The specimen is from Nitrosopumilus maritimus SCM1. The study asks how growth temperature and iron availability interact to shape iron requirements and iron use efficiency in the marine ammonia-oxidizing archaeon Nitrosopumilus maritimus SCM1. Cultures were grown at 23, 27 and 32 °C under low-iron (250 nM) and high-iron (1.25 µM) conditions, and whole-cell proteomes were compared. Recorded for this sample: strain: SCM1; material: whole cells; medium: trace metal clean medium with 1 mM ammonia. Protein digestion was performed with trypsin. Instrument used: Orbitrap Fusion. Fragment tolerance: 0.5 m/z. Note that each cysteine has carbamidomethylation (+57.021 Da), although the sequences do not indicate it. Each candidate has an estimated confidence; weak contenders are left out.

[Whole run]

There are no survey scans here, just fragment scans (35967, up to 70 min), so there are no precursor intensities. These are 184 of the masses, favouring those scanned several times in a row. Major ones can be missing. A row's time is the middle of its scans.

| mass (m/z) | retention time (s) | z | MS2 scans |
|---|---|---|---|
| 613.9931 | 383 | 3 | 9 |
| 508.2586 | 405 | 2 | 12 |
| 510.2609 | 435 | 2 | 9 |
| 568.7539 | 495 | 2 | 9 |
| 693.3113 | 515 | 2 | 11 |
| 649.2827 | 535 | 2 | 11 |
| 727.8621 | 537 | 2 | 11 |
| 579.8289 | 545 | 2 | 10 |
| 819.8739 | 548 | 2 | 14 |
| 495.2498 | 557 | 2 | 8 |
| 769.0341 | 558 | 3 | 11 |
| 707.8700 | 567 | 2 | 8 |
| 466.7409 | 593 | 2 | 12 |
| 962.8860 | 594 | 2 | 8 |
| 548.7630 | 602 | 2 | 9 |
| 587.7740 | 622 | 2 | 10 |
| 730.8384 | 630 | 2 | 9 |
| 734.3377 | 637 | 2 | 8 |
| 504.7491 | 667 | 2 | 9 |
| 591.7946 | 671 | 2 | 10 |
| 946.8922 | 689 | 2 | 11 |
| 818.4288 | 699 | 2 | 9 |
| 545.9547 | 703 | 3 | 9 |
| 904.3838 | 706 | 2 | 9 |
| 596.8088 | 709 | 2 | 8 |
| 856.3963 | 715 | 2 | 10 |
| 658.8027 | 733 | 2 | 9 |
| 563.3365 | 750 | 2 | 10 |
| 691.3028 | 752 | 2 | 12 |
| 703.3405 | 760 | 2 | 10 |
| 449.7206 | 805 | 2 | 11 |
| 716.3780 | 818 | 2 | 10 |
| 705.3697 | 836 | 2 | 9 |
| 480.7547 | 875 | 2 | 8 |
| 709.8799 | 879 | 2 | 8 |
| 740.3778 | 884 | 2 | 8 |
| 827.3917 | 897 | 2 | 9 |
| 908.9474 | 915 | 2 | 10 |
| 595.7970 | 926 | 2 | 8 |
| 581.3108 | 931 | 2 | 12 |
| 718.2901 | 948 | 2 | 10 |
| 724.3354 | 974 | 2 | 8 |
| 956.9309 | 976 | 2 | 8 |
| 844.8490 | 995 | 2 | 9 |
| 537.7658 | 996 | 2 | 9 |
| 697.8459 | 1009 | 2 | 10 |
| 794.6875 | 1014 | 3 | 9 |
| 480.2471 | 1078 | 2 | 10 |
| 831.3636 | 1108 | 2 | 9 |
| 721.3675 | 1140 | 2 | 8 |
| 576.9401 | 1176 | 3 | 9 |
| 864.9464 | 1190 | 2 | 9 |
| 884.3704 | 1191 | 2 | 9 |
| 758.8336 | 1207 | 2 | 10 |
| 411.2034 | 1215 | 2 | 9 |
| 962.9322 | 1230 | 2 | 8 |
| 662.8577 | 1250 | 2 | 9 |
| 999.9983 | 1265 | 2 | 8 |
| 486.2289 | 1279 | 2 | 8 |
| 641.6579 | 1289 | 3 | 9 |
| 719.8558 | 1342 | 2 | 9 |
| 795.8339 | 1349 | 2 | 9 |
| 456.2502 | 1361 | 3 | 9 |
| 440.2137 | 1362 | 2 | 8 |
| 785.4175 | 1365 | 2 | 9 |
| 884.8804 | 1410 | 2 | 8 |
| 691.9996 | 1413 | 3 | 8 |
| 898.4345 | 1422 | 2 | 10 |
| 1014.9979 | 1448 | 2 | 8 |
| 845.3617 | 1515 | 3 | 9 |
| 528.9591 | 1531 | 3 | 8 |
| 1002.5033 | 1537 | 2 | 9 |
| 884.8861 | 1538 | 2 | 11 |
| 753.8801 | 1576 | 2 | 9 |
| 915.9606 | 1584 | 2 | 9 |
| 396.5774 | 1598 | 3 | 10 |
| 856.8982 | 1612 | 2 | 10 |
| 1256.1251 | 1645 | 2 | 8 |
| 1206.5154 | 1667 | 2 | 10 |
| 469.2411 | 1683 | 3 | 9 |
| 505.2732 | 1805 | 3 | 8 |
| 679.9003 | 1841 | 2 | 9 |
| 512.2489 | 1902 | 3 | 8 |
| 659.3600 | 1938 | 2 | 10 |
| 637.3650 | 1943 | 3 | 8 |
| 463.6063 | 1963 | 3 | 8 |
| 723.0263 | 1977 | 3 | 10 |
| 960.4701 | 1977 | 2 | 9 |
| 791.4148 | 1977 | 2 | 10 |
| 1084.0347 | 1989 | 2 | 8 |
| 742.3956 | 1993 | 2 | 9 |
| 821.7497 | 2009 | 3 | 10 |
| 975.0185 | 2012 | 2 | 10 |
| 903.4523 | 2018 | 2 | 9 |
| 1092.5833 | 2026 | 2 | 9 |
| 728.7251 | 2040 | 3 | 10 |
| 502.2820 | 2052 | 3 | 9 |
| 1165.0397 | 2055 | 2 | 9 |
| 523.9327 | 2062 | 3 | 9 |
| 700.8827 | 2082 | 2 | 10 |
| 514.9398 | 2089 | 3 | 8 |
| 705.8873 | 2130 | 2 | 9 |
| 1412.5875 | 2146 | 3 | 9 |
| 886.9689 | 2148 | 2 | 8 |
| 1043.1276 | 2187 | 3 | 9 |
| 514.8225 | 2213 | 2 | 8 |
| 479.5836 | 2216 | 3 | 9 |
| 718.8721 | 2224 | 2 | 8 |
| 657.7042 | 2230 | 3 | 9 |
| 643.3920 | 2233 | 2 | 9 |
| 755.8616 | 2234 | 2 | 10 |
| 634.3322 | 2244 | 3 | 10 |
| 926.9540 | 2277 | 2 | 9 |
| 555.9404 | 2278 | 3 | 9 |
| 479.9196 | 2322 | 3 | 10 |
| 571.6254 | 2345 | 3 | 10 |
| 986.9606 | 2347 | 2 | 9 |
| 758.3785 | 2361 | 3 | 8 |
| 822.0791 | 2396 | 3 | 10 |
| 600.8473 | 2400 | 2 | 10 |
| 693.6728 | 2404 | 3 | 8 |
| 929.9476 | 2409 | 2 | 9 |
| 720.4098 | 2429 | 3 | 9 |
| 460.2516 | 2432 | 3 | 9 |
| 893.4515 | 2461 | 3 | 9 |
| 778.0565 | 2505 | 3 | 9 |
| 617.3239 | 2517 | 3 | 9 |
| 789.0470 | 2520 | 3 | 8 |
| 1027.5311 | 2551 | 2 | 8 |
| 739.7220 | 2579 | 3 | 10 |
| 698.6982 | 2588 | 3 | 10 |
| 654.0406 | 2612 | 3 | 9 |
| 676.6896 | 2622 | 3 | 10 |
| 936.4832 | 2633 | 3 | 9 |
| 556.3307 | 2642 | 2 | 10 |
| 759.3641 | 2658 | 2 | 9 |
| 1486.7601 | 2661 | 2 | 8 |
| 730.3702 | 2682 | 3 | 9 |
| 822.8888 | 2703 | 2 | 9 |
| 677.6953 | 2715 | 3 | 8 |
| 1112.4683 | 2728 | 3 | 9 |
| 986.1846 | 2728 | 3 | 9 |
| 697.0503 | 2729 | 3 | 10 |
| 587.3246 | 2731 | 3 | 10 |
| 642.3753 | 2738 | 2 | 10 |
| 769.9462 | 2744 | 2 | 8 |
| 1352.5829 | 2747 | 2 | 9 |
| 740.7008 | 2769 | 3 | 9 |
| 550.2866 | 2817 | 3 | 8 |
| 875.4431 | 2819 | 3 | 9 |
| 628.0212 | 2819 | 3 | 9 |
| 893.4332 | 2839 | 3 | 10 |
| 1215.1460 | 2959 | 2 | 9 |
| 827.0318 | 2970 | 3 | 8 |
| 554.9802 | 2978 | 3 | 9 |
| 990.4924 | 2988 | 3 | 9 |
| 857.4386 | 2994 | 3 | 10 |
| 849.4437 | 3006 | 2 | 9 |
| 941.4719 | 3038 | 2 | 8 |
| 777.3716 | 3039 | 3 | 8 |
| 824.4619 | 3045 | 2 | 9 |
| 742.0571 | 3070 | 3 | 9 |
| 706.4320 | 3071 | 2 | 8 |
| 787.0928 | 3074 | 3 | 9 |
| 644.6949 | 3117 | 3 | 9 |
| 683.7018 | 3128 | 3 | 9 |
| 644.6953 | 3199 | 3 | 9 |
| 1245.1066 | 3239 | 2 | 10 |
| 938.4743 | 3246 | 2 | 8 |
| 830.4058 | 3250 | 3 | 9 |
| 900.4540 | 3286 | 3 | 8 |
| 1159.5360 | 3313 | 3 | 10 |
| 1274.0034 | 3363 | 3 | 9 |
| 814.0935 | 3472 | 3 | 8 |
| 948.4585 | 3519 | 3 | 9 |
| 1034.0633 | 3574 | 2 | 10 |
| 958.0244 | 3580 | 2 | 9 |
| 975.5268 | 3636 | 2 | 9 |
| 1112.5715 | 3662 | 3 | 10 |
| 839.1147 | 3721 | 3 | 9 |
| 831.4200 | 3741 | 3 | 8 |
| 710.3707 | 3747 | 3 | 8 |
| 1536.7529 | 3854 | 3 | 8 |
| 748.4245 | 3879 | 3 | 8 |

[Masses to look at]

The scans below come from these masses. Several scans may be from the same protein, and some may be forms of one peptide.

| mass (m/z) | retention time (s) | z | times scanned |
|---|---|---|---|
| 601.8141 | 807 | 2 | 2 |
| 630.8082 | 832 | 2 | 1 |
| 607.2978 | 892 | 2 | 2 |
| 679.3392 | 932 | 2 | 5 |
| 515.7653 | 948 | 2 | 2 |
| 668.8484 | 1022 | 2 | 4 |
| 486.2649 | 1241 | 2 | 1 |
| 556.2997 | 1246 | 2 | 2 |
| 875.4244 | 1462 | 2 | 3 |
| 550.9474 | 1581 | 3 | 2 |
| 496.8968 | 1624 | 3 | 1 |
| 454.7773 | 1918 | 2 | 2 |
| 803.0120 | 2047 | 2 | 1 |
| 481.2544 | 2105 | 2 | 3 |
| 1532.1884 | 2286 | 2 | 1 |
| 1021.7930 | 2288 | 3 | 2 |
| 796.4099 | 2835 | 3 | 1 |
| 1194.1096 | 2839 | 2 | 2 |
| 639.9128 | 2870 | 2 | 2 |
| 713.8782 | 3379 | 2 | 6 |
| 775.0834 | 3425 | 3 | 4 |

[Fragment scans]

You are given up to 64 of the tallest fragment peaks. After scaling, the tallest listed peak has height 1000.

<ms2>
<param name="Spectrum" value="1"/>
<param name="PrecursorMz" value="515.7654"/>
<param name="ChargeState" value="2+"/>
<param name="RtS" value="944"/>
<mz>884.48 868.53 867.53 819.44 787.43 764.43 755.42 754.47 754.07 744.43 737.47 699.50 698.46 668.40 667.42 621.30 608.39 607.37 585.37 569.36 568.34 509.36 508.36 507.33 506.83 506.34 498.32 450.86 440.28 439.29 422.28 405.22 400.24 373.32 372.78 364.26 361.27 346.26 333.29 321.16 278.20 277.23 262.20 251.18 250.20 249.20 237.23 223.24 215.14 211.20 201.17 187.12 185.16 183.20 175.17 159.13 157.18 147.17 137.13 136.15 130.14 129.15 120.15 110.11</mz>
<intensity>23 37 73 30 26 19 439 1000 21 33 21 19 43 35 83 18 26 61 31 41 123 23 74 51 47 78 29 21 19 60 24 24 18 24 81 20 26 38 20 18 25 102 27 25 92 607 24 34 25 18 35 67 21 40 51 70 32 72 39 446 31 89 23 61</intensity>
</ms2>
Match: YISVETYR [0.99]
From: Pyridoxamine 5'-phosphate oxidase family protein (Nmar_1094, A9A4L2)
Matched peaks: 175.17 -> y(1)+ +R | 439.29 -> y(3)+ +TY | 568.34 -> y(4)+ +E | 667.42 -> y(5)+ +V | 754.47 -> y(6)+ +S | 867.53 -> y(7)+ +I | 277.23 -> b(2)+ +YI | 364.26 -> b(3)+ +S | 157.18 -> y(1)-H2O+ | 422.28 -> y(3)-NH3+ | 737.47 -> y(6)-NH3+ | 346.26 -> b(3)-H2O+ | 249.20 -> a(2)+ | 506.83 -> precursor-H2O++ | 440.28 -> y(3)+ iso1 | 569.36 -> y(4)+ iso1 | 668.40 -> y(5)+ iso1 | 755.42 -> y(6)+ iso1 | 868.53 -> y(7)+ iso1

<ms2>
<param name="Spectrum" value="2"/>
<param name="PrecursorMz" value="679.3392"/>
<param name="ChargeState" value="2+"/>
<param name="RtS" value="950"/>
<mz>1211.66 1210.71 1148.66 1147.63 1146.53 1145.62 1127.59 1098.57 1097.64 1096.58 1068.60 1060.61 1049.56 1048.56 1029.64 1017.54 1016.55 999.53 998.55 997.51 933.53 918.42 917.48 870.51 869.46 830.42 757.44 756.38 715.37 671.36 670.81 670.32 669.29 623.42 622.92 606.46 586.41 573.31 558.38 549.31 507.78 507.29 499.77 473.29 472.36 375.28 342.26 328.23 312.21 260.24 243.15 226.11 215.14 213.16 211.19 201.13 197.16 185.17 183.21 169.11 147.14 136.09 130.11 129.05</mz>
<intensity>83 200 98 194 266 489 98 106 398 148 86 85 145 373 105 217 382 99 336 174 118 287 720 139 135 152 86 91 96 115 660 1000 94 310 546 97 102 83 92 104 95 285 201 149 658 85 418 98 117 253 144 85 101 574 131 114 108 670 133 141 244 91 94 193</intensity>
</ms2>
Match: VLEVSDENPPMK [0.99]
From: Uncharacterized protein (Nmar_0836, A9A5M1)
Matched peaks: 147.14 -> y(1)+ +K | 375.28 -> y(3)+ +PM | 472.36 -> y(4)+ +P | 586.41 -> y(5)+ +N | 715.37 -> y(6)+ +E | 830.42 -> y(7)+ +D | 917.48 -> y(8)+ +S | 1016.55 -> y(9)+ +V | 1145.62 -> y(10)+ +E | 573.31 -> y(10)++ | 213.16 -> b(2)+ +VL | 342.26 -> b(3)+ +E | 260.24 -> y(2)-H2O+ | 1127.59 -> y(10)-H2O+ | 869.46 -> b(8)-NH3+ | 185.17 -> a(2)+ | 670.32 -> precursor-H2O++ | 473.29 -> y(4)+ iso1 | 918.42 -> y(8)+ iso1 | 1017.54 -> y(9)+ iso1 | 1146.53 -> y(10)+ iso1

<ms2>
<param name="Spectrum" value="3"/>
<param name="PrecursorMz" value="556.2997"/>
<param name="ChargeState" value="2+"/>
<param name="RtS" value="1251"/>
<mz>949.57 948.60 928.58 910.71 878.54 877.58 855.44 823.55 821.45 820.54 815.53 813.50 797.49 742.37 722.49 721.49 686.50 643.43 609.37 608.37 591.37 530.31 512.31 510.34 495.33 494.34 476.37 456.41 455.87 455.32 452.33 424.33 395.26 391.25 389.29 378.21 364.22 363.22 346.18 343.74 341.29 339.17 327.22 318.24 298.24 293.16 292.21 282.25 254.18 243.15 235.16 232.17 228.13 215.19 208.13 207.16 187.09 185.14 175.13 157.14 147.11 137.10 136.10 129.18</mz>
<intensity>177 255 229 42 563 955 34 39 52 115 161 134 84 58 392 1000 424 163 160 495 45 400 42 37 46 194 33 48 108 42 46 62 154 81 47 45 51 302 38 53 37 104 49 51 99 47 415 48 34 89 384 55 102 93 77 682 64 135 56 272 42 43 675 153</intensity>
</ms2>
Match: YAGVINVYGR [0.99]
From: Roadblock/LAMTOR2 domain-containing protein (Nmar_0852, A9A1B3)
Matched peaks: 175.13 -> y(1)+ +R | 232.17 -> y(2)+ +G | 395.26 -> y(3)+ +Y | 494.34 -> y(4)+ +V | 608.37 -> y(5)+ +N | 721.49 -> y(6)+ +I | 820.54 -> y(7)+ +V | 877.58 -> y(8)+ +G | 948.60 -> y(9)+ +A | 235.16 -> b(2)+ +YA | 292.21 -> b(3)+ +G | 391.25 -> b(4)+ +V | 157.14 -> y(1)-H2O+ | 215.19 -> y(2)-NH3+ | 378.21 -> y(3)-NH3+ | 591.37 -> y(5)-NH3+ | 207.16 -> a(2)+ | 363.22 -> a(4)+ | 495.33 -> y(4)+ iso1 | 609.37 -> y(5)+ iso1 | 722.49 -> y(6)+ iso1 | 821.45 -> y(7)+ iso1 | 878.54 -> y(8)+ iso1 | 949.57 -> y(9)+ iso1

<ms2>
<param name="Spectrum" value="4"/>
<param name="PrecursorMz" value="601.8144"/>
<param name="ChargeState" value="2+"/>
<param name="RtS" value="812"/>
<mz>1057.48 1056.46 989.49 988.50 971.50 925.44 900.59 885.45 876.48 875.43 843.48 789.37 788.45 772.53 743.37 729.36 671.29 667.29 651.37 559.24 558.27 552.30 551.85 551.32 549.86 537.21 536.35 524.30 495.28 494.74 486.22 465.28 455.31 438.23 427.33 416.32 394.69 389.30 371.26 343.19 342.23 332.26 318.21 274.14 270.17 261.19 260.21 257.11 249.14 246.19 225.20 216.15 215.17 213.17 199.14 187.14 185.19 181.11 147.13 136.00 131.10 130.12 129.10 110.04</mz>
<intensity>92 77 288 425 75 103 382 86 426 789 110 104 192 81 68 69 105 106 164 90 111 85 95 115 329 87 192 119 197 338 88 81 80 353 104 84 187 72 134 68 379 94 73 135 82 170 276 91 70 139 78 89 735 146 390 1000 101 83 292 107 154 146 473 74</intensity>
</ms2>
Match: TLISHDAFGNK [0.99]
From: Uncharacterized protein (Nmar_0836, A9A5M1)
Matched peaks: 147.13 -> y(1)+ +K | 261.19 -> y(2)+ +N | 318.21 -> y(3)+ +G | 465.28 -> y(4)+ +F | 536.35 -> y(5)+ +A | 651.37 -> y(6)+ +D | 788.45 -> y(7)+ +H | 394.69 -> y(7)++ | 875.43 -> y(8)+ +S | 438.23 -> y(8)++ | 988.50 -> y(9)+ +I | 494.74 -> y(9)++ | 551.32 -> y(10)++ +L | 215.17 -> b(2)+ +TL | 667.29 -> b(6)+ | 885.45 -> b(8)+ +AF | 1056.46 -> b(10)+ +GN | 129.10 -> y(1)-H2O+ | 971.50 -> y(9)-NH3+ | 187.14 -> a(2)+ | 110.04 -> immonium H | 537.21 -> y(5)+ iso1 | 789.37 -> y(7)+ iso1 | 876.48 -> y(8)+ iso1 | 989.49 -> y(9)+ iso1

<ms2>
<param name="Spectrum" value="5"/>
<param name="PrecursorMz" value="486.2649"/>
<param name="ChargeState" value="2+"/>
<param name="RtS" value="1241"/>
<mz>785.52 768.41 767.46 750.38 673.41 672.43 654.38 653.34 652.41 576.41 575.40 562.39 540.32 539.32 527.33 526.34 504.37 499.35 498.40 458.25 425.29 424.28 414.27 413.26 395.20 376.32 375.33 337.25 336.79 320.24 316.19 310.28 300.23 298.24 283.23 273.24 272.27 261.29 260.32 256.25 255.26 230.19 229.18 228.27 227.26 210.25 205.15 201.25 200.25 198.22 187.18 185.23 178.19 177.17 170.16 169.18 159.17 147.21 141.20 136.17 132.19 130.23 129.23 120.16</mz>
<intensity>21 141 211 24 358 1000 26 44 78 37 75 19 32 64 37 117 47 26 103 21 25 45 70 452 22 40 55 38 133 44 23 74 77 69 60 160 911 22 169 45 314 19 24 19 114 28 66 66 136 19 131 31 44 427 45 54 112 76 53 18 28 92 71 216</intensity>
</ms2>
Match: WIPAEDIK [0.99]
From: Uncharacterized protein (Nmar_0836, A9A5M1)
Matched peaks: 147.21 -> y(1)+ +K | 260.32 -> y(2)+ +I | 375.33 -> y(3)+ +D | 504.37 -> y(4)+ +E | 575.40 -> y(5)+ +A | 672.43 -> y(6)+ +P | 336.79 -> y(6)++ | 785.52 -> y(7)+ +I | 300.23 -> b(2)+ +WI | 129.23 -> y(1)-H2O+ | 130.23 -> y(1)-NH3+ | 767.46 -> y(7)-H2O+ | 272.27 -> a(2)+ | 576.41 -> y(5)+ iso1 | 673.41 -> y(6)+ iso1

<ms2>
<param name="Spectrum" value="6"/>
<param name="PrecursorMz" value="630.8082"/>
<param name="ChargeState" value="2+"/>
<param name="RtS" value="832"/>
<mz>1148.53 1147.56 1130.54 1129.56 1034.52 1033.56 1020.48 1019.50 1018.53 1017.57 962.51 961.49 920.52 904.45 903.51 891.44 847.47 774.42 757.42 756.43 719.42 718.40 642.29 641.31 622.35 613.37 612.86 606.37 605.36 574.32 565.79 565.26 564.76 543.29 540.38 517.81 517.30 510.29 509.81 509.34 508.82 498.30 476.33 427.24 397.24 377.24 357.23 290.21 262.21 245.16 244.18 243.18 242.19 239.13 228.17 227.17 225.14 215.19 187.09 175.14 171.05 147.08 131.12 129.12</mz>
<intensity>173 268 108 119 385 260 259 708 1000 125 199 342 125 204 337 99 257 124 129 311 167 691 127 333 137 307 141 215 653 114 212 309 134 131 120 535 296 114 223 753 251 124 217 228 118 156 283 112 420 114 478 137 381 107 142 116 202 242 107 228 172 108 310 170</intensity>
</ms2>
Match: LGENEIEVDSR [0.99]
From: Uncharacterized protein (Nmar_1743, A9A2W2)
Matched peaks: 175.14 -> y(1)+ +R | 262.21 -> y(2)+ +S | 377.24 -> y(3)+ +D | 476.33 -> y(4)+ +V | 605.36 -> y(5)+ +E | 718.40 -> y(6)+ +I | 847.47 -> y(7)+ +E | 961.49 -> y(8)+ +N | 1147.56 -> y(10)+ +GE | 574.32 -> y(10)++ | 171.05 -> b(2)+ +LG | 543.29 -> b(5)+ +ENE | 244.18 -> y(2)-H2O+ | 1129.56 -> y(10)-H2O+ | 397.24 -> b(4)-NH3+ | 606.37 -> y(5)+ iso1 | 719.42 -> y(6)+ iso1 | 962.51 -> y(8)+ iso1 | 1148.53 -> y(10)+ iso1

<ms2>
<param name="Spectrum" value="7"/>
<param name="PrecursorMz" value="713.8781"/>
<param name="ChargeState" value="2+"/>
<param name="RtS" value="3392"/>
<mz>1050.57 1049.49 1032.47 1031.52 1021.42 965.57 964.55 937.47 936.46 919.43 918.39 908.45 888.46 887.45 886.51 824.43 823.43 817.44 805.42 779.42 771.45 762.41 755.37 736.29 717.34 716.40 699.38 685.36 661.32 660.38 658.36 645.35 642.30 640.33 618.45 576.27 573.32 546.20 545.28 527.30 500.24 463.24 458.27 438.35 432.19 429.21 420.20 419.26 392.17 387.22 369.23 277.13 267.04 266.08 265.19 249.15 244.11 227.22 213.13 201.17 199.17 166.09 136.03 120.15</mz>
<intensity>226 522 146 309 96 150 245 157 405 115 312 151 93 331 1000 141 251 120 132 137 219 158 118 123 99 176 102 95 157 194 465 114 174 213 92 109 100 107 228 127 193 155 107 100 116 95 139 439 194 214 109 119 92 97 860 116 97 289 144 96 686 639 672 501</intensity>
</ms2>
Match: LISDASALDYIVF [0.99]
From: Uncharacterized protein (Nmar_0836, A9A5M1)
Matched peaks: 166.09 -> y(1)+ +F | 265.19 -> y(2)+ +V | 227.22 -> b(2)+ +LI | 429.21 -> b(4)+ +SD | 500.24 -> b(5)+ +A | 658.36 -> b(7)+ +SA | 771.45 -> b(8)+ +L | 886.51 -> b(9)+ +D | 1049.49 -> b(10)+ +Y | 640.33 -> b(7)-H2O+ | 1031.52 -> b(10)-H2O+ | 199.17 -> a(2)+ | 120.15 -> immonium F | 136.03 -> immonium Y | 887.45 -> b(9)+ iso1 | 1032.47 -> b(10)-H2O+ iso1 | 1050.57 -> b(10)+ iso1

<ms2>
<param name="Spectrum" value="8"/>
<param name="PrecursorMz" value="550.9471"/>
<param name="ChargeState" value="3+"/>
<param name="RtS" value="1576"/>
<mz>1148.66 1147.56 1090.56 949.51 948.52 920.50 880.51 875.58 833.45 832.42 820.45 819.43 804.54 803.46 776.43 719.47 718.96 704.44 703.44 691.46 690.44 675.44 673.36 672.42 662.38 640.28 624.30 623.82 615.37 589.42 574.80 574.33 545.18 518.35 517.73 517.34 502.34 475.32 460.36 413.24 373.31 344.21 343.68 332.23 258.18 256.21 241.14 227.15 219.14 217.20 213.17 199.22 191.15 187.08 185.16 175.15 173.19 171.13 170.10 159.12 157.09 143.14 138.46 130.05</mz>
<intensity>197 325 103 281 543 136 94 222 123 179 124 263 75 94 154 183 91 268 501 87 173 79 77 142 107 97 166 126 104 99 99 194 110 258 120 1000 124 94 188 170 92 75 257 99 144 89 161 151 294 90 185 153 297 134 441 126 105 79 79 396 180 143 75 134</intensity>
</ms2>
Match: TRPFSTEEWGSVVR [0.99]
From: Radical SAM domain protein (Nmar_0336, A9A448)
Matched peaks: 175.15 -> y(1)+ +R | 373.31 -> y(3)+ +VV | 460.36 -> y(4)+ +S | 517.34 -> y(5)+ +G | 703.44 -> y(6)+ +W | 832.42 -> y(7)+ +E | 258.18 -> b(2)+ +TR | 502.34 -> b(4)+ +PF | 589.42 -> b(5)+ +S | 690.44 -> b(6)+ +T | 819.43 -> b(7)+ +E | 948.52 -> b(8)+ +E | 256.21 -> y(2)-H2O+ | 241.14 -> b(2)-NH3+ | 672.42 -> b(6)-H2O+ | 662.38 -> a(6)+ | 545.18 -> precursor-H2O+++ | 159.12 -> immonium W | 691.46 -> b(6)+ iso1 | 704.44 -> y(6)+ iso1 | 820.45 -> b(7)+ iso1 | 833.45 -> y(7)+ iso1 | 949.51 -> b(8)+ iso1

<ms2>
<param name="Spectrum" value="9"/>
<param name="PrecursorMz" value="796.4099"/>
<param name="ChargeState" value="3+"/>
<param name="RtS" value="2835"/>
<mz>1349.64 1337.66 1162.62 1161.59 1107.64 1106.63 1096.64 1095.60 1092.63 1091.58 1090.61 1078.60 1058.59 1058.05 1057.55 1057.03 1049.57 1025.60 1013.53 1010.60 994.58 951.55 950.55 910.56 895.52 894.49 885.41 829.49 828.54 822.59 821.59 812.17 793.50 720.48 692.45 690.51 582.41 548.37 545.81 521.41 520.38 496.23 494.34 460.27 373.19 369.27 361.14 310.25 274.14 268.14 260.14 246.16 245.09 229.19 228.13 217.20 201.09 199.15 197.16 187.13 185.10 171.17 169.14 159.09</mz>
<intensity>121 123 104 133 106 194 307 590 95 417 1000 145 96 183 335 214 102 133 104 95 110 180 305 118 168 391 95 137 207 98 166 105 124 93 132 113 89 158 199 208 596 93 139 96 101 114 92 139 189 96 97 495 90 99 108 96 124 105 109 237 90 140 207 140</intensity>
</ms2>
Match: VVGINVMDPLGMAPVTTTMSPEK [0.99]
From: Radical SAM domain protein (Nmar_0336, A9A448)
Matched peaks: 373.19 -> y(3)+ +PEK | 187.13 -> y(3)++ | 460.27 -> y(4)+ +S | 692.45 -> y(6)+ +TM | 793.50 -> y(7)+ +T | 894.49 -> y(8)+ +T | 1090.61 -> y(10)+ +PV | 545.81 -> y(10)++ | 1161.59 -> y(11)+ +A | 1349.64 -> y(13)+ +GM | 199.15 -> b(2)+ +VV | 369.27 -> b(4)+ +GI | 582.41 -> b(6)+ +NV | 828.54 -> b(8)+ +MD | 548.37 -> b(11)++ +PLG | 1057.55 -> y(20)-H2O++ | 171.17 -> a(2)+ | 228.13 -> a(3)+ | 829.49 -> b(8)+ iso1 | 895.52 -> y(8)+ iso1 | 1091.58 -> y(10)+ iso1 | 1162.62 -> y(11)+ iso1

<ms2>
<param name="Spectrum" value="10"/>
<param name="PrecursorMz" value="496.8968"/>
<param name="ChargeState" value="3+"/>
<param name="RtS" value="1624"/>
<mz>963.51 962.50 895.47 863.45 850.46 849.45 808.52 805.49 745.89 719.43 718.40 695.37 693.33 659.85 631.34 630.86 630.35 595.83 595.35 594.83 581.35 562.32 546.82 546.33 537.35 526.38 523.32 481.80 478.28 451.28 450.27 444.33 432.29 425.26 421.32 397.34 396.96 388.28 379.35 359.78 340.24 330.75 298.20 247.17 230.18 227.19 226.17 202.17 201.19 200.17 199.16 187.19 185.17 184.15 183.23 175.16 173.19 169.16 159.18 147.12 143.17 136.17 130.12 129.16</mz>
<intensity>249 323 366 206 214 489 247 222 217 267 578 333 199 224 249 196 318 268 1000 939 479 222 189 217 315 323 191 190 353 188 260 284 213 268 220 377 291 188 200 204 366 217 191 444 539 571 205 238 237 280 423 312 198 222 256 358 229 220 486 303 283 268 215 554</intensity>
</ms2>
Match: NDAPELMHCFVR [0.99]
From: Radical SAM domain protein (Nmar_0336, A9A448)
Matched peaks: 175.16 -> y(1)+ +R | 421.32 -> y(3)+ +FV | 581.35 -> y(4)+ +C | 718.40 -> y(5)+ +H | 359.78 -> y(5)++ | 849.45 -> y(6)+ +M | 425.26 -> y(6)++ | 962.50 -> y(7)+ +L | 481.80 -> y(7)++ | 546.33 -> y(8)++ +E | 594.83 -> y(9)++ +P | 630.35 -> y(10)++ +A | 230.18 -> b(2)+ +ND | 202.17 -> a(2)+ | 719.43 -> y(5)+ iso1 | 850.46 -> y(6)+ iso1 | 963.51 -> y(7)+ iso1

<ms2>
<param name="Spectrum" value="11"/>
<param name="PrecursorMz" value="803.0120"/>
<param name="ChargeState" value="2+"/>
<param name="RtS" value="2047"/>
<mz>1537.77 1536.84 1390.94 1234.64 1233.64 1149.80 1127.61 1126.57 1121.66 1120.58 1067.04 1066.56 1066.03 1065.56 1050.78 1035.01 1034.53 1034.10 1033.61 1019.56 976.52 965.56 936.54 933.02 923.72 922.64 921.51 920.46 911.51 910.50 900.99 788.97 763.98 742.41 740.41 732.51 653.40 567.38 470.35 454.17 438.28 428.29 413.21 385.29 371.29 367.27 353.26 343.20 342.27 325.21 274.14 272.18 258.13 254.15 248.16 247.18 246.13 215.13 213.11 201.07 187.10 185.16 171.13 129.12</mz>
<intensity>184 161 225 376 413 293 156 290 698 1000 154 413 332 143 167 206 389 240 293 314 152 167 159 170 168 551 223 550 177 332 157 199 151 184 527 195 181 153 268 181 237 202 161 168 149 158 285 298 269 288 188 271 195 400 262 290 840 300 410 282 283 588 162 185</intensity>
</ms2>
Match: TLAGIVQPNLKPLLK [0.85]
From: Roadblock/LAMTOR2 domain-containing protein (Nmar_0852, A9A1B3)
Matched peaks: 470.35 -> y(4)+ | 413.21 -> y(7)++ +NLK | 922.64 -> y(8)+ +P | 1050.78 -> y(9)+ +Q | 1149.80 -> y(10)+ +V | 1390.94 -> y(13)+ +AGI | 215.13 -> b(2)+ +TL | 343.20 -> b(4)+ +AG | 129.12 -> y(1)-H2O+ | 1033.61 -> y(9)-NH3+ | 325.21 -> b(4)-H2O+ | 438.28 -> b(5)-H2O+ | 187.10 -> a(2)+ | 258.13 -> a(3)+ | 428.29 -> a(5)+ | 923.72 -> y(8)+ iso1

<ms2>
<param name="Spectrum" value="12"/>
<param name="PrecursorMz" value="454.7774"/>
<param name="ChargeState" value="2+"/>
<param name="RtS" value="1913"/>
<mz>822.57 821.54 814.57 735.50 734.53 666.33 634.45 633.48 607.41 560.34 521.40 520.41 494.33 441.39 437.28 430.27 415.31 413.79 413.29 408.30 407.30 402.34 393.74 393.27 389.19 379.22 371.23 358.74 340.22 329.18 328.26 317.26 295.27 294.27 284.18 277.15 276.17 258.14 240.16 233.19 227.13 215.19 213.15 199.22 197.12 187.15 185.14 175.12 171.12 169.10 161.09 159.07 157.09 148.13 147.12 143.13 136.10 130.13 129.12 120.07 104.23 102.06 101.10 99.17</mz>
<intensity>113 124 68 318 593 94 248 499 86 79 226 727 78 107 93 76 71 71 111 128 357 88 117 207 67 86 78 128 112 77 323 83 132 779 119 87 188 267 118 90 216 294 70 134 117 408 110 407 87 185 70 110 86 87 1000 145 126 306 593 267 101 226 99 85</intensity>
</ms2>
Match: SSTLLLFK [0.99]
From: 1-(5-phosphoribosyl)-5-amino-4-imidazole-carboxylate (AIR) carboxylase (Nmar_0337, A9A449)
Matched peaks: 294.27 -> y(2)+ +FK | 407.30 -> y(3)+ +L | 520.41 -> y(4)+ +L | 633.48 -> y(5)+ +L | 317.26 -> y(5)++ | 734.53 -> y(6)+ +T | 821.54 -> y(7)+ +S | 175.12 -> b(2)+ +SS | 276.17 -> b(3)+ +T | 389.19 -> b(4)+ +L | 129.12 -> y(1)-H2O+ | 157.09 -> b(2)-H2O+ | 258.14 -> b(3)-H2O+ | 371.23 -> b(4)-H2O+ | 147.12 -> y(1)+ or a(2)+ | 120.07 -> immonium F | 408.30 -> y(3)+ iso1 | 521.40 -> y(4)+ iso1 | 634.45 -> y(5)+ iso1 | 735.50 -> y(6)+ iso1

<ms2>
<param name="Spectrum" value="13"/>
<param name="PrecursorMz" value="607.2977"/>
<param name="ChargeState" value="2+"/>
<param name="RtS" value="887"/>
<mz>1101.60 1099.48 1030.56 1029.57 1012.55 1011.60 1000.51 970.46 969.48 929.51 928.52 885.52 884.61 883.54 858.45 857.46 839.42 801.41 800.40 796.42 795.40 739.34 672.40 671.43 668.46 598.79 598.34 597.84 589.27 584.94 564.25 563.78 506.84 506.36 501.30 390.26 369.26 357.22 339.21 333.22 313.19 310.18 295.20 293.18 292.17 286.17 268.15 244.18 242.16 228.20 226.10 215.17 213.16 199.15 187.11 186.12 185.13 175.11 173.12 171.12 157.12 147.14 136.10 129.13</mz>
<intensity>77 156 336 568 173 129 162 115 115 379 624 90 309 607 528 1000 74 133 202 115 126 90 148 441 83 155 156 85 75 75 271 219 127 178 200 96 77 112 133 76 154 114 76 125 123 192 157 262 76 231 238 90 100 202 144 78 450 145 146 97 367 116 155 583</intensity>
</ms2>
Match: SPTAGEGLYYR [0.99]
From: DNA-directed RNA polymerase subunit Rpo5 (rpo5, A9A458)
Matched peaks: 175.11 -> y(1)+ +R | 501.30 -> y(3)+ +YY | 671.43 -> y(5)+ +GL | 800.40 -> y(6)+ +E | 857.46 -> y(7)+ +G | 928.52 -> y(8)+ +A | 1029.57 -> y(9)+ +T | 563.78 -> y(10)++ +P | 185.13 -> b(2)+ +SP | 286.17 -> b(3)+ +T | 357.22 -> b(4)+ +A | 839.42 -> y(7)-H2O+ | 1012.55 -> y(9)-NH3+ | 268.15 -> b(3)-H2O+ | 339.21 -> b(4)-H2O+ | 157.12 -> a(2)+ | 598.34 -> precursor-H2O++ | 136.10 -> immonium Y | 672.40 -> y(5)+ iso1 | 801.41 -> y(6)+ iso1 | 858.45 -> y(7)+ iso1 | 929.51 -> y(8)+ iso1 | 1030.56 -> y(9)+ iso1

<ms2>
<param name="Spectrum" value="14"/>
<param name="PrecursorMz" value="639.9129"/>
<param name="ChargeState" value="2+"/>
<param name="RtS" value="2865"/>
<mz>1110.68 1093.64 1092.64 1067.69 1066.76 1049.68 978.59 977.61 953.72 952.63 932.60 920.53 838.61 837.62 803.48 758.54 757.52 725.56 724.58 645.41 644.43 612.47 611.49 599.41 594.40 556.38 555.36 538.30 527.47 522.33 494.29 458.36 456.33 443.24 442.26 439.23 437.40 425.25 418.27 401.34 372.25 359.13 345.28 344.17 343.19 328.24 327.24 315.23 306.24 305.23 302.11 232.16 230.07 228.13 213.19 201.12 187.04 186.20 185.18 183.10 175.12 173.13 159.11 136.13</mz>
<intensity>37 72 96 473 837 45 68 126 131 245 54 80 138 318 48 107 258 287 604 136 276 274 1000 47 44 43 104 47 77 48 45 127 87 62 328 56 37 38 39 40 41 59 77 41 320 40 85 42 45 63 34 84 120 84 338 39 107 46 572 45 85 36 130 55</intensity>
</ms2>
Match: VINDIIPIILR [0.99]
From: Radical SAM domain protein (Nmar_0336, A9A448)
Matched peaks: 175.12 -> y(1)+ +R | 401.34 -> y(3)+ +IL | 611.49 -> y(5)+ +PI | 724.58 -> y(6)+ +I | 837.62 -> y(7)+ +I | 952.63 -> y(8)+ +D | 1066.76 -> y(9)+ +N | 213.19 -> b(2)+ +VI | 327.24 -> b(3)+ +N | 442.26 -> b(4)+ +D | 555.36 -> b(5)+ +I | 594.40 -> y(5)-NH3+ | 1049.68 -> y(9)-NH3+ | 425.25 -> b(4)-NH3+ | 538.30 -> b(5)-NH3+ | 185.18 -> a(2)+ | 443.24 -> b(4)+ iso1 | 556.38 -> b(5)+ iso1 | 612.47 -> y(5)+ iso1 | 725.56 -> y(6)+ iso1 | 838.61 -> y(7)+ iso1 | 953.72 -> y(8)+ iso1 | 1067.69 -> y(9)+ iso1

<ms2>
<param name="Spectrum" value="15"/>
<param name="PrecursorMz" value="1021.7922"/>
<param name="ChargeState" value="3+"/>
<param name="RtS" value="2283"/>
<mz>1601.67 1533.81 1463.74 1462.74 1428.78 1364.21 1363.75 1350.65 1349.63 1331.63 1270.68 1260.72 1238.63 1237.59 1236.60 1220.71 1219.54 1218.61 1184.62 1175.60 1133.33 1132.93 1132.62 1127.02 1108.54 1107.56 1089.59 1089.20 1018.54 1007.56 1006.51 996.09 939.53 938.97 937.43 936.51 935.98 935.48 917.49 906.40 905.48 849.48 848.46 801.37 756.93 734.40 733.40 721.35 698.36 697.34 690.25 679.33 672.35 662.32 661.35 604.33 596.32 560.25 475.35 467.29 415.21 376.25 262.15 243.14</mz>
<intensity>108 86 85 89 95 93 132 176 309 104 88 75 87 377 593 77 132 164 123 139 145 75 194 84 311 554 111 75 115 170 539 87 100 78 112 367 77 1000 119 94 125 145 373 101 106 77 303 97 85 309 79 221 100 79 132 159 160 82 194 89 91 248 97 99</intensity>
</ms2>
Match: TSYDETPSTEFNSAALLETASDEEVNSR [0.99]
From: Uncharacterized protein (Nmar_0836, A9A5M1)
Matched peaks: 262.15 -> y(2)+ +SR | 376.25 -> y(3)+ +N | 475.35 -> y(4)+ +V | 604.33 -> y(5)+ +E | 733.40 -> y(6)+ +E | 848.46 -> y(7)+ +D | 935.48 -> y(8)+ +S | 1006.51 -> y(9)+ +A | 1107.56 -> y(10)+ +T | 1236.60 -> y(11)+ +E | 1349.63 -> y(12)+ +L | 1462.74 -> y(13)+ +L | 1533.81 -> y(14)+ +A | 467.29 -> b(4)+ | 596.32 -> b(5)+ +E | 697.34 -> b(6)+ +T | 1601.67 -> b(15)+ | 801.37 -> b(15)++ | 917.49 -> y(8)-H2O+ | 1089.59 -> y(10)-H2O+ | 1218.61 -> y(11)-H2O+ | 1331.63 -> y(12)-H2O+ | 679.33 -> b(6)-H2O+ | 756.93 -> b(14)-H2O++ | 905.48 -> b(17)-H2O++ | 698.36 -> b(6)+ iso1 | 734.40 -> y(6)+ iso1 | 849.48 -> y(7)+ iso1 | 1007.56 -> y(9)+ iso1 | 1237.59 -> y(11)+ iso1 | 1350.65 -> y(12)+ iso1 | 1463.74 -> y(13)+ iso1

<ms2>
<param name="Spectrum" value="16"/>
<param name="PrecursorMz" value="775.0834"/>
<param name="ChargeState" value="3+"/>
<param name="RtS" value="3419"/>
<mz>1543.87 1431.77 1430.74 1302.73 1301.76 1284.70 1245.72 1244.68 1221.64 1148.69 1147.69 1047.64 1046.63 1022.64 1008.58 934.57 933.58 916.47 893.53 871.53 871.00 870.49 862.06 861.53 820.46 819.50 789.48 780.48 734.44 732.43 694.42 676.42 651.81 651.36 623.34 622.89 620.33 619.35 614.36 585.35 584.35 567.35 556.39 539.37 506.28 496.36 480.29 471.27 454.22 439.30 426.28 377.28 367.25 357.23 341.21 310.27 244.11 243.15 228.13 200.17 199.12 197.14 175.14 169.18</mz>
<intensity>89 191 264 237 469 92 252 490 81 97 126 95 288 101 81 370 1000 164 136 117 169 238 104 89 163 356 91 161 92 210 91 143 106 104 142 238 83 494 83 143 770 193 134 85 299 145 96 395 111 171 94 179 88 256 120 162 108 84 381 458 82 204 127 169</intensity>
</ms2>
Match: NLENIPVIEGPTINSLIEAMR [0.99]
From: Radical SAM domain protein (Nmar_0336, A9A448)
Matched peaks: 175.14 -> y(1)+ +R | 377.28 -> y(3)+ +AM | 506.28 -> y(4)+ +E | 619.35 -> y(5)+ +I | 310.27 -> y(5)++ | 732.43 -> y(6)+ +L | 819.50 -> y(7)+ +S | 933.58 -> y(8)+ +N | 1046.63 -> y(9)+ +I | 1147.69 -> y(10)+ +T | 1244.68 -> y(11)+ +P | 622.89 -> y(11)++ | 1301.76 -> y(12)+ +G | 651.81 -> y(12)++ | 1430.74 -> y(13)+ +E | 1543.87 -> y(14)+ +I | 870.49 -> y(16)++ +PV | 228.13 -> b(2)+ +NL | 357.23 -> b(3)+ +E | 471.27 -> b(4)+ +N | 584.35 -> b(5)+ +I | 780.48 -> b(7)+ +PV | 893.53 -> b(8)+ +I | 1022.64 -> b(9)+ +E | 916.47 -> y(8)-NH3+ | 1284.70 -> y(12)-NH3+ | 861.53 -> y(16)-H2O++ | 454.22 -> b(4)-NH3+ | 567.35 -> b(5)-NH3+ | 200.17 -> a(2)+ | 556.39 -> a(5)+ | 585.35 -> b(5)+ iso1 | 620.33 -> y(5)+ iso1 | 820.46 -> y(7)+ iso1 | 934.57 -> y(8)+ iso1 | 1047.64 -> y(9)+ iso1 | 1148.69 -> y(10)+ iso1 | 1245.72 -> y(11)+ iso1 | 1302.73 -> y(12)+ iso1 | 1431.77 -> y(13)+ iso1

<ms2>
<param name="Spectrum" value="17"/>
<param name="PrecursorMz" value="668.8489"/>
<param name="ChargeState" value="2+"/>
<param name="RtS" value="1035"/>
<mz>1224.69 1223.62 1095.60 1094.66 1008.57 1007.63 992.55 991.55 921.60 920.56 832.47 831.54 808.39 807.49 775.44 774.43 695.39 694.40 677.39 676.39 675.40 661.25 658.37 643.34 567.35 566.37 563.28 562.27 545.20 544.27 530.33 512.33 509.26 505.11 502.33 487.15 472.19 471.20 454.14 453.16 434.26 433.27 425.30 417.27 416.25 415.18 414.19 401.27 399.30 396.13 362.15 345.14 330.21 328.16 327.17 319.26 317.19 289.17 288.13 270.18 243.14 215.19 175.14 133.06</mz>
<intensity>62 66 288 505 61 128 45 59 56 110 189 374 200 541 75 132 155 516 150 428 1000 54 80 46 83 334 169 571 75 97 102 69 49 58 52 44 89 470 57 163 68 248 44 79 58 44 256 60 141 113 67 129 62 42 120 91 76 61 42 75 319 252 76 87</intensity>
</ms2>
Match: IESSLIQGGYNR [0.99]
From: Radical SAM domain protein (Nmar_0336, A9A448)
Matched peaks: 175.14 -> y(1)+ +R | 289.17 -> y(2)+ +N | 509.26 -> y(4)+ +GY | 566.37 -> y(5)+ +G | 694.40 -> y(6)+ +Q | 807.49 -> y(7)+ +I | 920.56 -> y(8)+ +L | 1007.63 -> y(9)+ +S | 1094.66 -> y(10)+ +S | 1223.62 -> y(11)+ +E | 243.14 -> b(2)+ +IE | 330.21 -> b(3)+ +S | 417.27 -> b(4)+ +S | 530.33 -> b(5)+ +L | 643.34 -> b(6)+ +I | 399.30 -> b(4)-H2O+ | 512.33 -> b(5)-H2O+ | 215.19 -> a(2)+ | 502.33 -> a(5)+ | 567.35 -> y(5)+ iso1 | 695.39 -> y(6)+ iso1 | 808.39 -> y(7)+ iso1 | 921.60 -> y(8)+ iso1 | 1008.57 -> y(9)+ iso1 | 1095.60 -> y(10)+ iso1 | 1224.69 -> y(11)+ iso1

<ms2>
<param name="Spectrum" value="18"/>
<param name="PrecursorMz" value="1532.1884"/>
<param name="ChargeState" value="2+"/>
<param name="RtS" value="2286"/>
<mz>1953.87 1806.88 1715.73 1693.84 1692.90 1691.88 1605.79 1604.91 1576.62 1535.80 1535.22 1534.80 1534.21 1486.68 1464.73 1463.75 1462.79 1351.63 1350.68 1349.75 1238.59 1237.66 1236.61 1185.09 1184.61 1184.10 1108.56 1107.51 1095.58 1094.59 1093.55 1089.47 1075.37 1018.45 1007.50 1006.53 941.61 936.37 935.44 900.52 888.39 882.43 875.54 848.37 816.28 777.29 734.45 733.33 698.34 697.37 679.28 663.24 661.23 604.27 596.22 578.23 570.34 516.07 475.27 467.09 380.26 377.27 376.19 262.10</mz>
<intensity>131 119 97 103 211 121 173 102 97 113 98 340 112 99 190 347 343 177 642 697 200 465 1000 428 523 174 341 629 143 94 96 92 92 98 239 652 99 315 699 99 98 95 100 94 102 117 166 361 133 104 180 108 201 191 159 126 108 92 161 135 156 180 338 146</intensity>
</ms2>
Same neutral mass as scan 15, at another charge and at about the same time. The peaks in common include scan 15's y(6)+, y(7)+, y(8)+, y(9)+, y(10)+, y(11)+, y(12)+ and y(13)+.
Match: TSYDETPSTEFNSAALLETASDEEVNSR [0.99]
From: Uncharacterized protein (Nmar_0836, A9A5M1)
Matched peaks: 262.10 -> y(2)+ +SR | 376.19 -> y(3)+ +N | 475.27 -> y(4)+ +V | 604.27 -> y(5)+ +E | 733.33 -> y(6)+ +E | 848.37 -> y(7)+ +D | 935.44 -> y(8)+ +S | 1006.53 -> y(9)+ +A | 1107.51 -> y(10)+ +T | 1236.61 -> y(11)+ +E | 1349.75 -> y(12)+ +L | 1462.79 -> y(13)+ +L | 1604.91 -> y(15)+ +AA | 1691.88 -> y(16)+ +S | 1184.10 -> y(22)++ | 467.09 -> b(4)+ | 596.22 -> b(5)+ +E | 697.37 -> b(6)+ +T | 1089.47 -> y(10)-H2O+ | 578.23 -> b(5)-H2O+ | 679.28 -> b(6)-H2O+ | 1093.55 -> b(10)-H2O+ | 734.45 -> y(6)+ iso1 | 936.37 -> y(8)+ iso1 | 1007.50 -> y(9)+ iso1 | 1108.56 -> y(10)+ iso1 | 1237.66 -> y(11)+ iso1 | 1350.68 -> y(12)+ iso1 | 1463.75 -> y(13)+ iso1

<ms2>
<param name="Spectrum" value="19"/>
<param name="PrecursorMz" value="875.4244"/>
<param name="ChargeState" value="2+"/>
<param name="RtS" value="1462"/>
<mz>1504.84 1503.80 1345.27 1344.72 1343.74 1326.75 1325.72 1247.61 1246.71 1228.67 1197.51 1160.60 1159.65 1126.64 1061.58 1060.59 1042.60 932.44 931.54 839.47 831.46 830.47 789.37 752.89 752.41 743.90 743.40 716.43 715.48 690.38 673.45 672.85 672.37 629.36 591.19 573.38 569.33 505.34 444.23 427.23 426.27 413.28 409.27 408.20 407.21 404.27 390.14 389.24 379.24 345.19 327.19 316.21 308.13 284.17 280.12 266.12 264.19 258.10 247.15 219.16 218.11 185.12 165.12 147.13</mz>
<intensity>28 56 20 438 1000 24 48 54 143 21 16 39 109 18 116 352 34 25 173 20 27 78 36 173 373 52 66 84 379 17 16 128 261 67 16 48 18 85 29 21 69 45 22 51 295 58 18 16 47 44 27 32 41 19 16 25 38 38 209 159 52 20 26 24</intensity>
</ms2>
Match: VFCPSVETDPITGEAK [0.99]
From: Radical SAM domain protein (Nmar_0336, A9A448)
Matched peaks: 147.13 -> y(1)+ +K | 218.11 -> y(2)+ +A | 404.27 -> y(4)+ +GE | 505.34 -> y(5)+ +T | 715.48 -> y(7)+ +PI | 830.47 -> y(8)+ +D | 931.54 -> y(9)+ +T | 1060.59 -> y(10)+ +E | 1159.65 -> y(11)+ +V | 1246.71 -> y(12)+ +S | 1343.74 -> y(13)+ +P | 1503.80 -> y(14)+ +C | 752.41 -> y(14)++ | 247.15 -> b(2)+ +VF | 407.21 -> b(3)+ +C | 690.38 -> b(6)+ +PSV | 1042.60 -> y(10)-H2O+ | 1325.72 -> y(13)-H2O+ | 743.40 -> y(14)-H2O++ | 389.24 -> b(3)-H2O+ | 573.38 -> b(5)-H2O+ | 672.37 -> b(6)-H2O+ | 219.16 -> a(2)+ | 379.24 -> a(3)+ | 408.20 -> b(3)+ iso1 | 716.43 -> y(7)+ iso1 | 831.46 -> y(8)+ iso1 | 932.44 -> y(9)+ iso1 | 1061.58 -> y(10)+ iso1 | 1160.60 -> y(11)+ iso1 | 1247.61 -> y(12)+ iso1 | 1344.72 -> y(13)+ iso1

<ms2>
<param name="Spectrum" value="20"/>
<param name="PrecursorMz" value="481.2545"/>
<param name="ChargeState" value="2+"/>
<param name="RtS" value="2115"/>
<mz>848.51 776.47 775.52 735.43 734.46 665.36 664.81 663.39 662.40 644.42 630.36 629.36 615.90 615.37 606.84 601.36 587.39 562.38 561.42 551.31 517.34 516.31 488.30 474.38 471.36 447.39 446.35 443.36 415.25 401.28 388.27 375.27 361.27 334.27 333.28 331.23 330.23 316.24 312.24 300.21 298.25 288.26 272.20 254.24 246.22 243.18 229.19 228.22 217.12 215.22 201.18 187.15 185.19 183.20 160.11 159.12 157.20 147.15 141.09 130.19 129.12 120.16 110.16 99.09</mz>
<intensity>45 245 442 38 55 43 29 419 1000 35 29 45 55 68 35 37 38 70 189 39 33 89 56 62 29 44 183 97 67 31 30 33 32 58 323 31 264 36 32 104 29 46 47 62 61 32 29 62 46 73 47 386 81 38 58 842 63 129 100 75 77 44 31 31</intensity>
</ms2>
Match: DAITDLWK [0.99]
From: Radical SAM domain protein (Nmar_0336, A9A448)
Matched peaks: 147.15 -> y(1)+ +K | 333.28 -> y(2)+ +W | 446.35 -> y(3)+ +L | 561.42 -> y(4)+ +D | 662.40 -> y(5)+ +T | 775.52 -> y(6)+ +I | 187.15 -> b(2)+ +DA | 300.21 -> b(3)+ +I | 401.28 -> b(4)+ +T | 516.31 -> b(5)+ +D | 629.36 -> b(6)+ +L | 316.24 -> y(2)-NH3+ | 644.42 -> y(5)-H2O+ | 272.20 -> a(3)+ | 488.30 -> a(5)+ | 601.36 -> a(6)+ | 447.39 -> y(3)+ iso1 | 517.34 -> b(5)+ iso1 | 562.38 -> y(4)+ iso1 | 663.39 -> y(5)+ iso1 | 776.47 -> y(6)+ iso1

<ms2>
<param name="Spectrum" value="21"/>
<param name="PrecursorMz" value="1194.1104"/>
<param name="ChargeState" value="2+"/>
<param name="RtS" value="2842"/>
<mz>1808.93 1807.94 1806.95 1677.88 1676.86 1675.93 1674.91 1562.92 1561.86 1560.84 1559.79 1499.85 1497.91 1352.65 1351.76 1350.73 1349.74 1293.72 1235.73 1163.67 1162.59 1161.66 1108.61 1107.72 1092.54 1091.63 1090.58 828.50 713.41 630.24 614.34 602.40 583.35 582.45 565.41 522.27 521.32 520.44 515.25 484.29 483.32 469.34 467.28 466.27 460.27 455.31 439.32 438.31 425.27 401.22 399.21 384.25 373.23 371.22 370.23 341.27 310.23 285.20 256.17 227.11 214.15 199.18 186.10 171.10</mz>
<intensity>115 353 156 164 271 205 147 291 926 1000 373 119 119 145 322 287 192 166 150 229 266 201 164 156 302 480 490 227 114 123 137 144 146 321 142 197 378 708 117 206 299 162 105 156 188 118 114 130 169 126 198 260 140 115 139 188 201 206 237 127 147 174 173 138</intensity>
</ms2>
Same neutral mass as scan 9, at another charge and at about the same time. Recurring here: scan 9's b(2)+, b(6)+, b(8)+, y(3)+, y(4)+, y(10)+, y(11)+ and y(13)+.
Match: VVGINVMDPLGMAPVTTTMSPEK [0.99]
From: Radical SAM domain protein (Nmar_0336, A9A448)
Matched peaks: 373.23 -> y(3)+ +PEK | 460.27 -> y(4)+ +S | 1090.58 -> y(10)+ | 1161.66 -> y(11)+ +A | 1349.74 -> y(13)+ +GM | 1559.79 -> y(15)+ +PL | 1674.91 -> y(16)+ +D | 199.18 -> b(2)+ +VV | 256.17 -> b(3)+ +G | 483.32 -> b(5)+ +IN | 582.45 -> b(6)+ +V | 713.41 -> b(7)+ +M | 828.50 -> b(8)+ +D | 466.27 -> b(5)-NH3+ | 565.41 -> b(6)-NH3+ | 171.10 -> a(2)+ | 341.27 -> a(4)+ | 455.31 -> a(5)+ | 583.35 -> b(6)+ iso1

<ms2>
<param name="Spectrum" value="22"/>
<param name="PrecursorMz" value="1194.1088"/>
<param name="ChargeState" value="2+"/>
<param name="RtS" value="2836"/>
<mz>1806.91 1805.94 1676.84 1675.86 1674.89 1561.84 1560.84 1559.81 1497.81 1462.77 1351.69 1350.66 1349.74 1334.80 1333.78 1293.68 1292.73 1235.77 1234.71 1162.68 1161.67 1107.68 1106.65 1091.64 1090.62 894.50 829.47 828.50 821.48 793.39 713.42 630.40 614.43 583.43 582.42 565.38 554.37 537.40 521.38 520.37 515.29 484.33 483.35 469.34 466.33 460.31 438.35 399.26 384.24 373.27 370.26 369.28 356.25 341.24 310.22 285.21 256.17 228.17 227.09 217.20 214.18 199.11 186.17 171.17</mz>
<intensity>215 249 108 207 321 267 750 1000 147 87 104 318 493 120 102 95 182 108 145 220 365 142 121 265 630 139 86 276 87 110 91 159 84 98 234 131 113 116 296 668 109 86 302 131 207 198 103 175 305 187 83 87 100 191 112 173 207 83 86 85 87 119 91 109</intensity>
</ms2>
Same precursor as scan 21 and at about the same time. Recurring here: scan 21's b(8)+, y(3)+, y(4)+, y(10)+, y(11)+, y(13)+, y(15)+ and y(16)+.
Match: VVGINVMDPLGMAPVTTTMSPEK [0.99]
From: Radical SAM domain protein (Nmar_0336, A9A448)
Matched peaks: 373.27 -> y(3)+ +PEK | 460.31 -> y(4)+ +S | 793.39 -> y(7)+ +TTM | 894.50 -> y(8)+ +T | 1090.62 -> y(10)+ +PV | 1161.67 -> y(11)+ +A | 1292.73 -> y(12)+ +M | 1349.74 -> y(13)+ +G | 1462.77 -> y(14)+ +L | 1559.81 -> y(15)+ +P | 1674.89 -> y(16)+ +D | 1805.94 -> y(17)+ +M | 199.11 -> b(2)+ +VV | 256.17 -> b(3)+ +G | 369.28 -> b(4)+ +I | 483.35 -> b(5)+ +N | 582.42 -> b(6)+ +V | 713.42 -> b(7)+ +M | 828.50 -> b(8)+ +D | 356.25 -> y(3)-NH3+ | 466.33 -> b(5)-NH3+ | 565.38 -> b(6)-NH3+ | 171.17 -> a(2)+ | 341.24 -> a(4)+ | 554.37 -> a(6)+ | 484.33 -> b(5)+ iso1 | 583.43 -> b(6)+ iso1 | 829.47 -> b(8)+ iso1 | 1091.64 -> y(10)+ iso1 | 1162.68 -> y(11)+ iso1 | 1293.68 -> y(12)+ iso1 | 1350.66 -> y(13)+ iso1 | 1560.84 -> y(15)+ iso1 | 1675.86 -> y(16)+ iso1 | 1806.91 -> y(17)+ iso1

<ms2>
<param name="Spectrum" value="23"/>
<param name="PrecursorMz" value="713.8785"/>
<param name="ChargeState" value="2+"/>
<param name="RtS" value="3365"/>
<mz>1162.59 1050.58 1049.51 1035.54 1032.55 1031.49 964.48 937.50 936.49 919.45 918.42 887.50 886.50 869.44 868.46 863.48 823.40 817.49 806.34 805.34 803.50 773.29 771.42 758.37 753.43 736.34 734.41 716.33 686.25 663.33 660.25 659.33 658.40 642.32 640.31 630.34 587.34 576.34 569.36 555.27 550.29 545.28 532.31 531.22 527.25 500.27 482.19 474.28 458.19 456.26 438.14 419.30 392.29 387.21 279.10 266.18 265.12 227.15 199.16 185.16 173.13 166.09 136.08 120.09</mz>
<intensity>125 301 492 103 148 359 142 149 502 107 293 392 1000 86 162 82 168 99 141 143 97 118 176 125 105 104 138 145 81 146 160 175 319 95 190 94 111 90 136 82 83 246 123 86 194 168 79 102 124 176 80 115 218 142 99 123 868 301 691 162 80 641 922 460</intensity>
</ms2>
Same precursor as scan 7 and at about the same time. Shared peaks include scan 7's b(2)+, b(5)+, b(7)+, b(8)+, b(9)+, b(10)+, y(1)+ and y(2)+.
Match: LISDASALDYIVF [0.99]
From: Uncharacterized protein (Nmar_0836, A9A5M1)
Matched peaks: 166.09 -> y(1)+ +F | 265.12 -> y(2)+ +V | 227.15 -> b(2)+ +LI | 500.27 -> b(5)+ +SDA | 587.34 -> b(6)+ +S | 658.40 -> b(7)+ +A | 771.42 -> b(8)+ +L | 886.50 -> b(9)+ +D | 1049.51 -> b(10)+ +Y | 1162.59 -> b(11)+ +I | 482.19 -> b(5)-H2O+ | 569.36 -> b(6)-H2O+ | 640.31 -> b(7)-H2O+ | 753.43 -> b(8)-H2O+ | 868.46 -> b(9)-H2O+ | 1031.49 -> b(10)-H2O+ | 199.16 -> a(2)+ | 630.34 -> a(7)+ | 120.09 -> immonium F | 136.08 -> immonium Y | 659.33 -> b(7)+ iso1 | 869.44 -> b(9)-H2O+ iso1 | 887.50 -> b(9)+ iso1 | 1032.55 -> b(10)-H2O+ iso1 | 1050.58 -> b(10)+ iso1

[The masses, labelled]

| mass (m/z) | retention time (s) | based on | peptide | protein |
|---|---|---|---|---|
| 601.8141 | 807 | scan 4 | TLISHDAFGNK | Uncharacterized protein (A9A5M1) |
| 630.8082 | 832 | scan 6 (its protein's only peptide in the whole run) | LGENEIEVDSR | Uncharacterized protein (A9A2W2) (rests on one peptide) |
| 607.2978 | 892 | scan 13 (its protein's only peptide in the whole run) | SPTAGEGLYYR | rpo5 (rests on one peptide) |
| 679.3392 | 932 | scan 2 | VLEVSDENPPMK | Uncharacterized protein (A9A5M1) |
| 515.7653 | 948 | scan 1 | YISVETYR | Pyridoxamine 5'-phosphate oxidase family protein (A9A4L2) |
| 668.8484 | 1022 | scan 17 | IESSLIQGGYNR | Radical SAM domain protein (A9A448) |
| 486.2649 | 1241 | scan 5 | WIPAEDIK | Uncharacterized protein (A9A5M1) |
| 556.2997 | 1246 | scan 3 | YAGVINVYGR | Roadblock/LAMTOR2 domain-containing protein (A9A1B3) |
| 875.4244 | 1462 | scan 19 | VFCPSVETDPITGEAK | Radical SAM domain protein (A9A448) |
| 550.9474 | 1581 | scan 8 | TRPFSTEEWGSVVR | Radical SAM domain protein (A9A448) |
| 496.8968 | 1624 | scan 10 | NDAPELMHCFVR | Radical SAM domain protein (A9A448) |
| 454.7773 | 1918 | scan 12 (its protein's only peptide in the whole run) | SSTLLLFK | 1-(5-phosphoribosyl)-5-amino-4-imidazole-carboxylate (AIR) carboxylase (A9A449) (rests on one peptide) |
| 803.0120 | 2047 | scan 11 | TLAGIVQPNLKPLLK | Roadblock/LAMTOR2 domain-containing protein (A9A1B3) |
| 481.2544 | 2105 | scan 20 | DAITDLWK | Radical SAM domain protein (A9A448) |
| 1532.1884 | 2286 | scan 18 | TSYDETPSTEFNSAALLETASDEEVNSR | Uncharacterized protein (A9A5M1) |
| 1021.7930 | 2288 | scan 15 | TSYDETPSTEFNSAALLETASDEEVNSR | Uncharacterized protein (A9A5M1) |
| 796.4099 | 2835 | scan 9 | VVGINVMDPLGMAPVTTTMSPEK | Radical SAM domain protein (A9A448) |
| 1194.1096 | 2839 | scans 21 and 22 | VVGINVMDPLGMAPVTTTMSPEK | Radical SAM domain protein (A9A448) |
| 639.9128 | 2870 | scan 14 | VINDIIPIILR | Radical SAM domain protein (A9A448) |
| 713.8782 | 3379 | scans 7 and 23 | LISDASALDYIVF | Uncharacterized protein (A9A5M1) |
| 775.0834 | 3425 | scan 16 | NLENIPVIEGPTINSLIEAMR | Radical SAM domain protein (A9A448) |

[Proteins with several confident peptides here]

- Scans 2, 4, 5, 7, 15, 18 and 23: 5 peptides of Uncharacterized protein (Nmar_0836, A9A5M1). These scans cover residues 122-149, 160-170, 176-187, 237-244 and 256-268 of its 268 residues.
- Scans 3 and 11: 2 peptides of Roadblock/LAMTOR2 domain-containing protein (Nmar_0852, A9A1B3). These scans cover residues 32-56 of its 128 residues.
- Scans 8, 9, 10, 14, 16, 17, 19, 20, 21 and 22: 8 peptides of Radical SAM domain protein (Nmar_0336, A9A448). These scans cover residues 43-58, 67-78, 99-121, 190-222, 283-290, 355-368 and 453-463 of its 526 residues.